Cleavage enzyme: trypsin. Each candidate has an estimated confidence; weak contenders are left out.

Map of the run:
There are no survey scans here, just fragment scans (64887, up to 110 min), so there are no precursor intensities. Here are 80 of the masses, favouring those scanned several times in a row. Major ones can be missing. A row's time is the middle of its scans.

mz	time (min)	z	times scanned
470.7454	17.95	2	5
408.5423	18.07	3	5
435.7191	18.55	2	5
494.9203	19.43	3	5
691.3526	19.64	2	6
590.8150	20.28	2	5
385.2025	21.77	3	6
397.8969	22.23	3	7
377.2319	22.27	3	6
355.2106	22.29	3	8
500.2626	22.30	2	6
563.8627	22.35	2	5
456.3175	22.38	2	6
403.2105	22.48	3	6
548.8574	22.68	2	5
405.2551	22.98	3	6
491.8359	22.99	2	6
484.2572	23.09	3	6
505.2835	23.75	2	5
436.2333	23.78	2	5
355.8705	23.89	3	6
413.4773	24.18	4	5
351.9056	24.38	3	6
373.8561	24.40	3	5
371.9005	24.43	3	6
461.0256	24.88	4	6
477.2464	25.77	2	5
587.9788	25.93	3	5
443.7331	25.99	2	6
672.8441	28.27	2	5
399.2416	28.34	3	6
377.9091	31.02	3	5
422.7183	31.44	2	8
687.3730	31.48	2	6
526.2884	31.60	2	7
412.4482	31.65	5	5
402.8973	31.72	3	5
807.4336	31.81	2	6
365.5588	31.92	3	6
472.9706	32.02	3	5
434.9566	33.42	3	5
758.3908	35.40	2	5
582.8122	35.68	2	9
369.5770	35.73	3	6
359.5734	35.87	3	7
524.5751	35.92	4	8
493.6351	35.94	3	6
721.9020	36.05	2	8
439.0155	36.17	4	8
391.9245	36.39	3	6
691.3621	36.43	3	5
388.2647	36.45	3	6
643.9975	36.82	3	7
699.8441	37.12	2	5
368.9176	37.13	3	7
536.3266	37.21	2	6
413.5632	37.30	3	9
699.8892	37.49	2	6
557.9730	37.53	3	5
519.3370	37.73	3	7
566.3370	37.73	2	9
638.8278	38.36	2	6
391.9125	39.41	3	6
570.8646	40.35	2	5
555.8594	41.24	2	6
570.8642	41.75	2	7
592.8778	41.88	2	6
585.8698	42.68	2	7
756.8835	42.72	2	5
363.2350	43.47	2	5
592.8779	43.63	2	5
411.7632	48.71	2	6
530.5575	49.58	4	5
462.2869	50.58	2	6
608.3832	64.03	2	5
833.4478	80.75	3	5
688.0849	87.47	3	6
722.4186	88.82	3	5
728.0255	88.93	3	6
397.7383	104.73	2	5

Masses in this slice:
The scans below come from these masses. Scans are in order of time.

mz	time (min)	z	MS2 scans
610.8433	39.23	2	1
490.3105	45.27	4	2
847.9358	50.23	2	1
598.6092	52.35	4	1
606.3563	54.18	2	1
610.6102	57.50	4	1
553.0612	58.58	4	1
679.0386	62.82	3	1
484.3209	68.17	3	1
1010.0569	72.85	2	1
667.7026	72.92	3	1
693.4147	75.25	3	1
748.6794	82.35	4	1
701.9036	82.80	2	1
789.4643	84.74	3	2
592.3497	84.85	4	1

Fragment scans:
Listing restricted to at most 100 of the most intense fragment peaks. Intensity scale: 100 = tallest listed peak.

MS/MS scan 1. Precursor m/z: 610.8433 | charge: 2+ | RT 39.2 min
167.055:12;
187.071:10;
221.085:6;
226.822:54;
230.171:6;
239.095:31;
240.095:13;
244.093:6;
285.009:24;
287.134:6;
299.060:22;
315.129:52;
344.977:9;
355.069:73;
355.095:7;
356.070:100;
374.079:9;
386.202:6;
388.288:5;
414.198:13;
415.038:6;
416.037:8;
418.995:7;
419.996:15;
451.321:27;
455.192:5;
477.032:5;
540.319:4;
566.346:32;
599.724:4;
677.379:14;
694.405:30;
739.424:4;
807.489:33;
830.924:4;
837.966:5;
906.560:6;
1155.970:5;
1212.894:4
Top hit: ADQVLQDK[TMTpro], 0.99
Peaks accounted for: b2 = 187.071 | a3 = 287.134 | b3 = 315.129 | a4 = 386.202 | b4 = 414.198 | y1 = 451.321 | y2 = 566.346 | y3-17 = 677.379 | y3 = 694.405 | y4 = 807.489 | y5 = 906.560

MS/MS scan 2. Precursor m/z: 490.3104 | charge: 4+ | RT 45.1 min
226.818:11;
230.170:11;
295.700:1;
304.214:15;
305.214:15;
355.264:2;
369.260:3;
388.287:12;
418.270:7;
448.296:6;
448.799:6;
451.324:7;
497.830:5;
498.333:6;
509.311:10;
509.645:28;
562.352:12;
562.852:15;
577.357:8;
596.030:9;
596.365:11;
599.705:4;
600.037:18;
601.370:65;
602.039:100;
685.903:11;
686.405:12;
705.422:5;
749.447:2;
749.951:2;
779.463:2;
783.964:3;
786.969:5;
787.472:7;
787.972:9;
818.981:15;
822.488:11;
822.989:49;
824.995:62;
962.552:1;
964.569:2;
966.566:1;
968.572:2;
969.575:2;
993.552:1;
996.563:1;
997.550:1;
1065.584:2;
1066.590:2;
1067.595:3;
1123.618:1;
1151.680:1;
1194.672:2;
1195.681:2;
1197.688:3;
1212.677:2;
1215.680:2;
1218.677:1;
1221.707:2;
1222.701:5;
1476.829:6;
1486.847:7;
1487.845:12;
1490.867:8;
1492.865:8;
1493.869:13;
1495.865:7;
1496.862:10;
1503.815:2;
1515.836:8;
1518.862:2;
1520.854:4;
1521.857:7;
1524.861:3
Top hit: [TMTpro]-K[TMTpro]ASVEIDRK[TMTpro], 0.90
Peaks accounted for: y2-17^2 = 295.700 | y2^2 = 304.214 | tag ion = 305.214 | b1^2 = 369.260 | y4^2 = 418.270 | b3^2 = 448.296 | b3^2 isotope = 448.799 | y1 = 451.324 | b4^2 = 497.830 | b4^2 isotope = 498.333 | b5^2 = 562.352 | b5^2 isotope = 562.852 | y3-17 = 705.422 | y5 = 964.569 | y8 = 1221.707 | b8-17 = 1490.867

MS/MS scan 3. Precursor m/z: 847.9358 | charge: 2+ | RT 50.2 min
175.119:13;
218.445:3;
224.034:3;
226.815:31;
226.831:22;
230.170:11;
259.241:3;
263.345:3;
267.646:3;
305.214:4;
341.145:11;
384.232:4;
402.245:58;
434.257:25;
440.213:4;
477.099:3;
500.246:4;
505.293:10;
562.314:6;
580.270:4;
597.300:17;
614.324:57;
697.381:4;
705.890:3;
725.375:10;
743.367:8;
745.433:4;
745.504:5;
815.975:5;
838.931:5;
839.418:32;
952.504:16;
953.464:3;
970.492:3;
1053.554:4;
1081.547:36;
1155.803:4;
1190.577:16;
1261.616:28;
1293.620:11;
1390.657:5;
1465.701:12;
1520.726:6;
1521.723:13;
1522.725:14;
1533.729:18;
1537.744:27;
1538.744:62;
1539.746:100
Top hit: [TMTpro]-EAGYNIEPDQVR, 0.99
Peaks accounted for: y1 = 175.119 | tag ion = 305.214 | internal PDQ = 341.145 | y3-18 = 384.232 | y3 = 402.245 | b1 = 434.257 | internal PDQV = 440.213 | y4-17 = 500.246 | b2 = 505.293 | b3 = 562.314 | y5-17 = 597.300 | y5 = 614.324 | a4 = 697.381 | b4 = 725.375 | y6 = 743.367 | prec-18^2 = 838.931 | b5 = 839.418 | b6 = 952.504 | y8-17 = 953.464 | y8 = 970.492 | a7 = 1053.554 | b7 = 1081.547 | y10 = 1190.577 | y11 = 1261.616 | b9 = 1293.620

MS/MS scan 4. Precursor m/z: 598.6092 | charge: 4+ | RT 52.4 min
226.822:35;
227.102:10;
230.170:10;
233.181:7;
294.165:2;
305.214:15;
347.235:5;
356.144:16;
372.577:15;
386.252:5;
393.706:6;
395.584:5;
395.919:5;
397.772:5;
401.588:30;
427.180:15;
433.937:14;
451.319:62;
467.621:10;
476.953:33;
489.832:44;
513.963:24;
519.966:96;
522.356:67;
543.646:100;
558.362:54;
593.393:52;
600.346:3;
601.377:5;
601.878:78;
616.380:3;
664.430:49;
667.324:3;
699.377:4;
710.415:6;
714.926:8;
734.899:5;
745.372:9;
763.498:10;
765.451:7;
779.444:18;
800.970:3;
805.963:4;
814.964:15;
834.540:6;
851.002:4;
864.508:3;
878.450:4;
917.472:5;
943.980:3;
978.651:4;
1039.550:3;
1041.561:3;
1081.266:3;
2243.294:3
Top hit: [TMTpro]-GK[TMTpro]LAHSPEEAVAAAK[TMTpro], 0.99
Peaks accounted for: internal PE = 227.102 | tag ion = 305.214 | internal PEE = 356.144 | b5^3 = 372.577 | b2^2 = 397.772 | b6^3 = 401.588 | internal PEEA = 427.180 | b7^3 = 433.937 | y1 = 451.319 | b8^3 = 476.953 | b4^2 = 489.832 | b9^3 = 519.966 | y2 = 522.356 | b10^3 = 543.646 | b5^2 = 558.362 | y3 = 593.393 | b12^3 = 600.346 | b6^2 = 601.878 | y4 = 664.430 | b8^2 = 714.926 | y5 = 763.498 | b9^2 = 779.444 | b10-18^2 = 805.963 | b10^2 = 814.964 | y6 = 834.540 | b4 = 978.651

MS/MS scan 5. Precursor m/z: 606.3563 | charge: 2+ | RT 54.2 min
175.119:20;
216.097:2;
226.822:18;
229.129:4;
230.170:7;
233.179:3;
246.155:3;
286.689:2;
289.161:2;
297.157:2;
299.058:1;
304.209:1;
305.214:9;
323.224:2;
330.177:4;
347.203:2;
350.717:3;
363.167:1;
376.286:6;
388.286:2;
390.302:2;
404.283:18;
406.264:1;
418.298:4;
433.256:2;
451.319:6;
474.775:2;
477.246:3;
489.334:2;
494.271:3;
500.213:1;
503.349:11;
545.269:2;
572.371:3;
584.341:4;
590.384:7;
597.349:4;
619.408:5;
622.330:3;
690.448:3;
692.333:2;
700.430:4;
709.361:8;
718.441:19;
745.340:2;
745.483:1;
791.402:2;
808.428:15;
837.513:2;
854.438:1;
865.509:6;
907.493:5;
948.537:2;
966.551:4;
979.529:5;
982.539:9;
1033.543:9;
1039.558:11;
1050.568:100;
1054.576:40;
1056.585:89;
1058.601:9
Top hit: [TMTpro]-VVSQFTAR, 0.99
Peaks accounted for: y1 = 175.119 | y2-17 = 229.129 | y2 = 246.155 | tag ion = 305.214 | y3-17 = 330.177 | y3 = 347.203 | internal SQF = 363.167 | a1 = 376.286 | b1 = 404.283 | y4-17 = 477.246 | y4 = 494.271 | b2 = 503.349 | b3-18 = 572.371 | b3 = 590.384 | prec-18^2 = 597.349 | y5 = 622.330 | a4 = 690.448 | y6-17 = 692.333 | b4-18 = 700.430 | y6 = 709.361 | b4 = 718.441 | y7-17 = 791.402 | y7 = 808.428 | a5 = 837.513 | b5 = 865.509 | b6-18 = 948.537 | b6 = 966.551

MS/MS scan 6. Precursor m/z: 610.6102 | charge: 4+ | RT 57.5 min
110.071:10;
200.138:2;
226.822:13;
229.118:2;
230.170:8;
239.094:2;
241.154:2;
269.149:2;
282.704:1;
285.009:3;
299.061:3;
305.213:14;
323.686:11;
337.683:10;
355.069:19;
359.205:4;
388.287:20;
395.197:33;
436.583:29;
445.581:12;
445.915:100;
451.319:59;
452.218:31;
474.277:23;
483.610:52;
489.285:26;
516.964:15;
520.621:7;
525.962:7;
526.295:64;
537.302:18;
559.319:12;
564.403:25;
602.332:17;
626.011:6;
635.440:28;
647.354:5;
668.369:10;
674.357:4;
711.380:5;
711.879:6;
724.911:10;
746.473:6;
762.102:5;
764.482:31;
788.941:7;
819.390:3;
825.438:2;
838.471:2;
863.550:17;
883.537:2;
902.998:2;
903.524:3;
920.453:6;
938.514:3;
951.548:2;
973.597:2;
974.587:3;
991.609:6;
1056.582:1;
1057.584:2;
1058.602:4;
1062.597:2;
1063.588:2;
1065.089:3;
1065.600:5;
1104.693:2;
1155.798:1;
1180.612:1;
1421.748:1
Top hit: [TMTpro]-MTHDNK[TMTpro]LQVEAIK[TMTpro], 0.99
Peaks accounted for: Imm-H = 110.071 | internal VE = 229.118 | y2^2 = 282.704 | tag ion = 305.213 | b3^2 = 337.683 | b4^2 = 395.197 | b6^3 = 445.915 | y1 = 451.319 | b5^2 = 452.218 | b7^3 = 483.610 | b8^3 = 526.295 | b2 = 537.302 | b9^3 = 559.319 | y2 = 564.403 | b10^3 = 602.332 | b11^3 = 626.011 | y3 = 635.440 | b6^2 = 668.369 | b3 = 674.357 | b7^2 = 724.911 | y4-18 = 746.473 | y4 = 764.482 | b8^2 = 788.941 | b9^2 = 838.471 | y5 = 863.550 | y10^2 = 883.537 | b10^2 = 902.998 | b11^2 = 938.514 | y6-18 = 973.597 | y6-17 = 974.587 | y6 = 991.609 | y7 = 1104.693

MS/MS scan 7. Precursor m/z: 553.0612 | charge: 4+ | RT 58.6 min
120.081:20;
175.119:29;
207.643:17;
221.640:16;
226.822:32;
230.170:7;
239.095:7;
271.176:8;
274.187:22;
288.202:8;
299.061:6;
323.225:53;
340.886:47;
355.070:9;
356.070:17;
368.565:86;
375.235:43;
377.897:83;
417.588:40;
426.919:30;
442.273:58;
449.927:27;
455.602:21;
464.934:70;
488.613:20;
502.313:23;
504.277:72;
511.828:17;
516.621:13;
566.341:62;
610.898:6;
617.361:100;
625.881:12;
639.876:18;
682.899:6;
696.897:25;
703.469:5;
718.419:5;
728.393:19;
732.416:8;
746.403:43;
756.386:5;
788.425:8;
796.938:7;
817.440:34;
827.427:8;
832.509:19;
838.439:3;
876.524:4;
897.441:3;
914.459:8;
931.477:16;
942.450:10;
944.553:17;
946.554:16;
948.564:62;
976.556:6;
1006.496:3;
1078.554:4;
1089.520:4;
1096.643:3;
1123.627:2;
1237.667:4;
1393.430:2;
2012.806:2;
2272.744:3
Top hit: unidentified

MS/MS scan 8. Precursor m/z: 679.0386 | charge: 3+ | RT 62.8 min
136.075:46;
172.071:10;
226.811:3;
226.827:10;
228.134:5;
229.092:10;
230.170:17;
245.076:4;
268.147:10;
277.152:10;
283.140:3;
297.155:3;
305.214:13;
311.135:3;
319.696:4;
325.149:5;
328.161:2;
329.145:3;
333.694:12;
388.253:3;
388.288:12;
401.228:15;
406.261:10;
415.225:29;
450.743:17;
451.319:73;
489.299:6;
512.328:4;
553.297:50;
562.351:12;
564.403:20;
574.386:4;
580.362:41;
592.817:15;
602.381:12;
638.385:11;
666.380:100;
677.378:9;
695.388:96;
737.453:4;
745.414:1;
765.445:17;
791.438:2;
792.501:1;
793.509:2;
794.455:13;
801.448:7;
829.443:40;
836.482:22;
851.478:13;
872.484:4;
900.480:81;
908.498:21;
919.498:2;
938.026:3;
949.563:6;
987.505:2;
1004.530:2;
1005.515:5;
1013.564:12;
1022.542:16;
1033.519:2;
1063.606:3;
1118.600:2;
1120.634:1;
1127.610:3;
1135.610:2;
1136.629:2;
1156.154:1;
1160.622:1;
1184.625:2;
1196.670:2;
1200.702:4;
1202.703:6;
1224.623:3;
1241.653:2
Top hit: [TMTpro]-TM[Oxidation]LYAINGGVDEK[TMTpro], 0.99
Peaks accounted for: Imm-Y = 136.075 | internal NG = 172.071 | internal IN = 228.134 | internal NGG = 229.092 | internal DE = 245.076 | internal LY = 277.152 | tag ion = 305.214 | internal NGGV = 328.161 | internal GGVD = 329.145 | b1 = 406.261 | y1 = 451.319 | b2-64 = 489.299 | b2 = 553.297 | y2-18 = 562.351 | y2 = 580.362 | b3-64 = 602.381 | a3 = 638.385 | b3 = 666.380 | y3-18 = 677.378 | y3 = 695.388 | b4-64 = 765.445 | y4 = 794.455 | a4 = 801.448 | b4 = 829.443 | b5-64 = 836.482 | y5 = 851.478 | a5 = 872.484 | b5 = 900.480 | y6 = 908.498 | b6-64 = 949.563 | y7-18 = 1004.530 | y7-17 = 1005.515 | b6 = 1013.564 | y7 = 1022.542 | b7-64 = 1063.606 | y8-17 = 1118.600 | b8-64 = 1120.634 | b7 = 1127.610 | b8 = 1184.625 | b9-17 = 1224.623 | b9 = 1241.653

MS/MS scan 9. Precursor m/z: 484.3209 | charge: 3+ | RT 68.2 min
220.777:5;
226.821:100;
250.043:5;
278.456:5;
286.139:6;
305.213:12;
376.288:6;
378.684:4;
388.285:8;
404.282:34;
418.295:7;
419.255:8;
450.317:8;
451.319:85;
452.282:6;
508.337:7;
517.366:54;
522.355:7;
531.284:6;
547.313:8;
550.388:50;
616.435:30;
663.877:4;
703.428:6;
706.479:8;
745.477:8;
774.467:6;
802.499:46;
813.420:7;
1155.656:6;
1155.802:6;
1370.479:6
Top hit: [TMTpro]-VIVEGVVK[TMTpro], 0.99
Peaks accounted for: internal VEG = 286.139 | tag ion = 305.213 | a1 = 376.288 | b1 = 404.282 | y1 = 451.319 | b2 = 517.366 | y2 = 550.388 | b3 = 616.435 | y4 = 706.479 | b4 = 745.477 | b5 = 802.499

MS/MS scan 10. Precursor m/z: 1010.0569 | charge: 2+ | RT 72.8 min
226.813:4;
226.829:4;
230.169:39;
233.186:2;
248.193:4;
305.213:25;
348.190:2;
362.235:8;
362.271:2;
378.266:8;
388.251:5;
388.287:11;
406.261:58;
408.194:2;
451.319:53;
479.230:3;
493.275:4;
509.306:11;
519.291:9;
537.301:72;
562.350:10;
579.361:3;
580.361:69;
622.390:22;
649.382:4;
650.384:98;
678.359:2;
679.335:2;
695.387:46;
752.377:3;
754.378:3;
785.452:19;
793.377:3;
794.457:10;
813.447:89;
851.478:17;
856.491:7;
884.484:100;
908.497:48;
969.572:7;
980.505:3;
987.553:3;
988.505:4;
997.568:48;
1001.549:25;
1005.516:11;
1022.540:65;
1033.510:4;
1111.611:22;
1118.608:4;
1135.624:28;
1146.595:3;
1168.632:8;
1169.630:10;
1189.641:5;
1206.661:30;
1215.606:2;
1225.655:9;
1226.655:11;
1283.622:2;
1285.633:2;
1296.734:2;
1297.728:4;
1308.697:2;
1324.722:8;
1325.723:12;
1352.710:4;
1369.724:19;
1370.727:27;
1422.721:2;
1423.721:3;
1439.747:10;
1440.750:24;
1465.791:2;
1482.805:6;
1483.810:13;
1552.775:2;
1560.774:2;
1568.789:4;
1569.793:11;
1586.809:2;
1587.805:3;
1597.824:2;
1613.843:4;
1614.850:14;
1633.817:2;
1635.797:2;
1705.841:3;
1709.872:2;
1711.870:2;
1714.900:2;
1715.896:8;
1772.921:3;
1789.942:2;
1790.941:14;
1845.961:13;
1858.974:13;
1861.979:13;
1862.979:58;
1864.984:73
Compared with scan 8, this peptide measures about 15.99 Da lighter. Recurring here: scan 8's b1, y1, y2, y3, y4, y5, y6 and y7. Shifted by that mass: scan 8's b2 to 537.301, b3 to 650.384, b4 to 813.447, b5 to 884.484, b6 to 997.568.
Top hit: [TMTpro]-TMLYAINGGVDEK[TMTpro], 0.99
Peaks accounted for: tag ion = 305.213 | internal LYA = 348.190 | a1 = 378.266 | b1 = 406.261 | internal MLY = 408.194 | y1 = 451.319 | internal MLYA = 479.230 | a2 = 509.306 | b2-18 = 519.291 | b2 = 537.301 | y2-18 = 562.350 | y2 = 580.361 | a3 = 622.390 | b3 = 650.384 | y3-17 = 678.359 | y3 = 695.387 | a4 = 785.452 | y4 = 794.457 | b4 = 813.447 | y5 = 851.478 | a5 = 856.491 | b5 = 884.484 | y6 = 908.497 | a6 = 969.572 | b6 = 997.568 | prec-17^2 = 1001.549 | y7-17 = 1005.516 | y7 = 1022.540 | b7 = 1111.611 | y8 = 1135.624 | b8 = 1168.632 | b8 isotope = 1169.630 | y9-17 = 1189.641 | y9 = 1206.661 | b9 = 1225.655 | b9 isotope = 1226.655 | a10 = 1296.734 | a10 isotope = 1297.728 | b10 = 1324.722 | b10 isotope = 1325.723 | y10 = 1369.724 | y10 isotope = 1370.727 | b11-17 = 1422.721 | b11-17 isotope = 1423.721 | b11 = 1439.747 | y11-17 = 1465.791 | y11 = 1482.805 | b12 = 1568.789 | y12 = 1613.843

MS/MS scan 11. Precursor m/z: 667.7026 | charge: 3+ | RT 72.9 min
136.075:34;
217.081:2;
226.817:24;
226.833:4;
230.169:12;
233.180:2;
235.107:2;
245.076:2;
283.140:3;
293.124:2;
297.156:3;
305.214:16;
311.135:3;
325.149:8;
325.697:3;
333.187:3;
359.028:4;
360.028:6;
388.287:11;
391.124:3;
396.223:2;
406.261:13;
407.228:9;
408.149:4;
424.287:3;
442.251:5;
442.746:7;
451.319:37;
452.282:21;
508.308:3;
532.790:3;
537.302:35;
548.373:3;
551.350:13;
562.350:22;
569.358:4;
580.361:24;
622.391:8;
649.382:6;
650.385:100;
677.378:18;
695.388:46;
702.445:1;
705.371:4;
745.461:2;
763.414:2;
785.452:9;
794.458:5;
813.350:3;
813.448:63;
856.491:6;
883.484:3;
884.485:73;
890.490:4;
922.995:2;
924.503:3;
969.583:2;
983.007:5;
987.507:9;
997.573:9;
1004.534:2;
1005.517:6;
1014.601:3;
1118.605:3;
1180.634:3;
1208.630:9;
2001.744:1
Top hit: not identified

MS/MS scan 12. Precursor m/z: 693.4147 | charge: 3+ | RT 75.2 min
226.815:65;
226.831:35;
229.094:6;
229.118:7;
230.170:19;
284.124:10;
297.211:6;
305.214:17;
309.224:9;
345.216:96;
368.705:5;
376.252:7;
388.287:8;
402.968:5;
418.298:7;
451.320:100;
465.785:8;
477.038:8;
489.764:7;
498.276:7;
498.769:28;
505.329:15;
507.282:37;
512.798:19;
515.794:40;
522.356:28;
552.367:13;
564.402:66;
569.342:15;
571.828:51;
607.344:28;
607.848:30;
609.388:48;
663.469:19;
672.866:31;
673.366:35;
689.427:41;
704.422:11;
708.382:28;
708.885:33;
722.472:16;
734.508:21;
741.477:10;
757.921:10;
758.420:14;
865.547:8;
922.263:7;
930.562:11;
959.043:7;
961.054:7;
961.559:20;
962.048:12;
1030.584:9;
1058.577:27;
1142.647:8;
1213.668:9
Top hit: [TMTpro]-RIN[Deamidated]GIAPDAMAVLK[TMTpro], 0.98
Peaks accounted for: internal IN[Deamidated] = 229.118 | internal APD = 284.124 | tag ion = 305.214 | b3^2 = 345.216 | y1 = 451.320 | b6^2 = 465.785 | y2 = 564.402 | b8^2 = 571.828 | b9^2 = 607.344 | b9^2 isotope = 607.848 | y3 = 663.469 | b10^2 = 672.866 | b10^2 isotope = 673.366 | b3 = 689.427 | b11^2 = 708.382 | b11^2 isotope = 708.885 | y4 = 734.508 | b12^2 = 757.921 | b12^2 isotope = 758.420 | y5 = 865.547 | b6 = 930.562 | b8 = 1142.647 | b9 = 1213.668

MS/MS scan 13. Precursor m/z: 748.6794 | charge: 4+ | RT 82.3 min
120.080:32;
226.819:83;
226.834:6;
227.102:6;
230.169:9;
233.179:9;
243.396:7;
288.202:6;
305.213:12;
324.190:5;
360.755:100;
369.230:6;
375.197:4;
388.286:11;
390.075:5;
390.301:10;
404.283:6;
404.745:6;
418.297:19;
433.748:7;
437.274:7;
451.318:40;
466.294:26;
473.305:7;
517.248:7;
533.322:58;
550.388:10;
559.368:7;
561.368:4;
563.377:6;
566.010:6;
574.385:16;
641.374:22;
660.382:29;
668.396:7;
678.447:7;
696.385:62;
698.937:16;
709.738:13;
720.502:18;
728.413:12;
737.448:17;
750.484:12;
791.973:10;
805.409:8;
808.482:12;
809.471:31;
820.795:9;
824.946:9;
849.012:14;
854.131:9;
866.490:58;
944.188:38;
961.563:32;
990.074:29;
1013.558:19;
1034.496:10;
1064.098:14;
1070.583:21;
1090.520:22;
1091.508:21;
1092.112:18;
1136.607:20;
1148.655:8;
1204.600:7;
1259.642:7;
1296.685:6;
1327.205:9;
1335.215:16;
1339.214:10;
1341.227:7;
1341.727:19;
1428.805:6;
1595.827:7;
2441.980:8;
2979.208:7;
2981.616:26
Top hit: [TMTpro]-LDYLGFGPELADK[TMTpro]EDLRK[TMTpro], 0.99
Peaks accounted for: Imm-F = 120.080 | internal PE = 227.102 | tag ion = 305.213 | y3^2 = 360.755 | a1 = 390.301 | b1 = 418.297 | y1 = 451.318 | y6^3 = 466.294 | b2 = 533.322 | y9^3 = 566.010 | y11^3 = 641.374 | y12^3 = 660.382 | a3 = 668.396 | b3 = 696.385 | y6^2 = 698.937 | y3 = 720.502 | y14^3 = 728.413 | y8^2 = 791.973 | b4 = 809.471 | b5 = 866.490 | y11^2 = 961.563 | y12^2 = 990.074 | b6 = 1013.558 | b7 = 1070.583 | y14^2 = 1092.112 | b15^2 = 1136.607 | y15^2 = 1148.655 | b9 = 1296.685 | b12 = 1595.827

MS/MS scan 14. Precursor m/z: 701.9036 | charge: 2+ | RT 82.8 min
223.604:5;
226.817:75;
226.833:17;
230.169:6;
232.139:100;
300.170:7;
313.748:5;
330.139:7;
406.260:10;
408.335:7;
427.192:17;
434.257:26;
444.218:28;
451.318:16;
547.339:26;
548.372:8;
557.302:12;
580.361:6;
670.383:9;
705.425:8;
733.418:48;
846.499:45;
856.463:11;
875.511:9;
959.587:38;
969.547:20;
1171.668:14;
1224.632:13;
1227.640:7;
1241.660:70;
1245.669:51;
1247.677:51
Top hit: [TMTpro]-ELWLIPDGR, 0.99
Peaks accounted for: y2 = 232.139 | internal LW = 300.170 | y3-17 = 330.139 | a1 = 406.260 | y4-17 = 427.192 | b1 = 434.257 | y4 = 444.218 | b2 = 547.339 | y5 = 557.302 | y6 = 670.383 | a3 = 705.425 | b3 = 733.418 | b4 = 846.499 | y7 = 856.463 | b5 = 959.587 | y8 = 969.547 | b7 = 1171.668

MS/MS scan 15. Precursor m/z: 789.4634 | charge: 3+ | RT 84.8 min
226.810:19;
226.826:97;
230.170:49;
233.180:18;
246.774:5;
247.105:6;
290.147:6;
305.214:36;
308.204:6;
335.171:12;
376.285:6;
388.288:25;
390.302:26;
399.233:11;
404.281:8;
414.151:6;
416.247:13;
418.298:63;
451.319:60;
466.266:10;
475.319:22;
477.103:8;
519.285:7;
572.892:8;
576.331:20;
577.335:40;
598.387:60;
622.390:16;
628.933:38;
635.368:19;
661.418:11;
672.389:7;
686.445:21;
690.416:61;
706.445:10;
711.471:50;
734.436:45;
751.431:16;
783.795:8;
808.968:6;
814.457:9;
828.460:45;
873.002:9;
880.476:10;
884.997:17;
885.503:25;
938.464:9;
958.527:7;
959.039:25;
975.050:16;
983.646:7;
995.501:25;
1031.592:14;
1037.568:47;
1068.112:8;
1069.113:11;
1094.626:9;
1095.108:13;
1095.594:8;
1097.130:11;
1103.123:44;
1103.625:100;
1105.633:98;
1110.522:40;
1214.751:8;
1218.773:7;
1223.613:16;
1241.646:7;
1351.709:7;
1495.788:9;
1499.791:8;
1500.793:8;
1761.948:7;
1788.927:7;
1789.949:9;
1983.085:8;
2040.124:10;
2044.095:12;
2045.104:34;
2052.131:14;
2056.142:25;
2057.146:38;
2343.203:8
Top hit: [TMTpro]-LGFEEDDLK[TMTpro]LFK[TMTpro], 0.99
Peaks accounted for: tag ion = 305.214 | a1 = 390.302 | b1 = 418.298 | y1 = 451.319 | b2 = 475.319 | y2 = 598.387 | b3 = 622.390 | y5^2 = 628.933 | internal DLK[TMTpro] = 661.418 | y6^2 = 686.445 | y3 = 711.471 | b4 = 751.431 | prec-17^3 = 783.795 | b9^2 = 828.460 | y9^2 = 873.002 | b5 = 880.476 | b10^2 = 884.997 | b10^2 isotope = 885.503 | b11^2 = 958.527 | y11^2 = 975.050 | b6 = 995.501 | b7 = 1110.522 | b8 = 1223.613

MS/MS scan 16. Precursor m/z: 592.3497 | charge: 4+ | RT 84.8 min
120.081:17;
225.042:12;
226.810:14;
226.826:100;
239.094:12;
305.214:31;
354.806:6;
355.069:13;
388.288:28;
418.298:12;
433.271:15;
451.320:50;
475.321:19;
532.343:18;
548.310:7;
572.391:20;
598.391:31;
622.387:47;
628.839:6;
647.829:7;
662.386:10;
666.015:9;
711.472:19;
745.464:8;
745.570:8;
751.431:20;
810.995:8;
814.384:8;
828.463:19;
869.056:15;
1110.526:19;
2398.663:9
The same neutral mass as scan 15, in a different charge state and at about the same time. The peaks in common include scan 15's b2, b3, b4, b7, b9^2, y1, y2 and y3.
Top hit: [TMTpro]-LGFEEDDLK[TMTpro]LFK[TMTpro], 0.99
Peaks accounted for: Imm-F = 120.081 | tag ion = 305.214 | b1 = 418.298 | y1 = 451.320 | b2 = 475.321 | y4^2 = 572.391 | y2 = 598.391 | b3 = 622.387 | y3 = 711.472 | b4 = 751.431 | b9^2 = 828.463 | b7 = 1110.526

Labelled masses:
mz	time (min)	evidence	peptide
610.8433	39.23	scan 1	ADQVLQDK[TMTpro]
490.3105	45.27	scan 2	[TMTpro]-K[TMTpro]ASVEIDRK[TMTpro]
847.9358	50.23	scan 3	[TMTpro]-EAGYNIEPDQVR
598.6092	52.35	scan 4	[TMTpro]-GK[TMTpro]LAHSPEEAVAAAK[TMTpro]
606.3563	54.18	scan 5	[TMTpro]-VVSQFTAR
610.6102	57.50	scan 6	[TMTpro]-MTHDNK[TMTpro]LQVEAIK[TMTpro]
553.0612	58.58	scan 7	no label
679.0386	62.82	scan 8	[TMTpro]-TM[Oxidation]LYAINGGVDEK[TMTpro]
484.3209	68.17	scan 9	[TMTpro]-VIVEGVVK[TMTpro]
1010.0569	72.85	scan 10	[TMTpro]-TMLYAINGGVDEK[TMTpro]
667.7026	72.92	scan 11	no label
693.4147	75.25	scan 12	[TMTpro]-RIN[Deamidated]GIAPDAMAVLK[TMTpro]
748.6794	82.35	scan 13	[TMTpro]-LDYLGFGPELADK[TMTpro]EDLRK[TMTpro]
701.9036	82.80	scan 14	[TMTpro]-ELWLIPDGR
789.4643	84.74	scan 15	[TMTpro]-LGFEEDDLK[TMTpro]LFK[TMTpro]
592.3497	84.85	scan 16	[TMTpro]-LGFEEDDLK[TMTpro]LFK[TMTpro]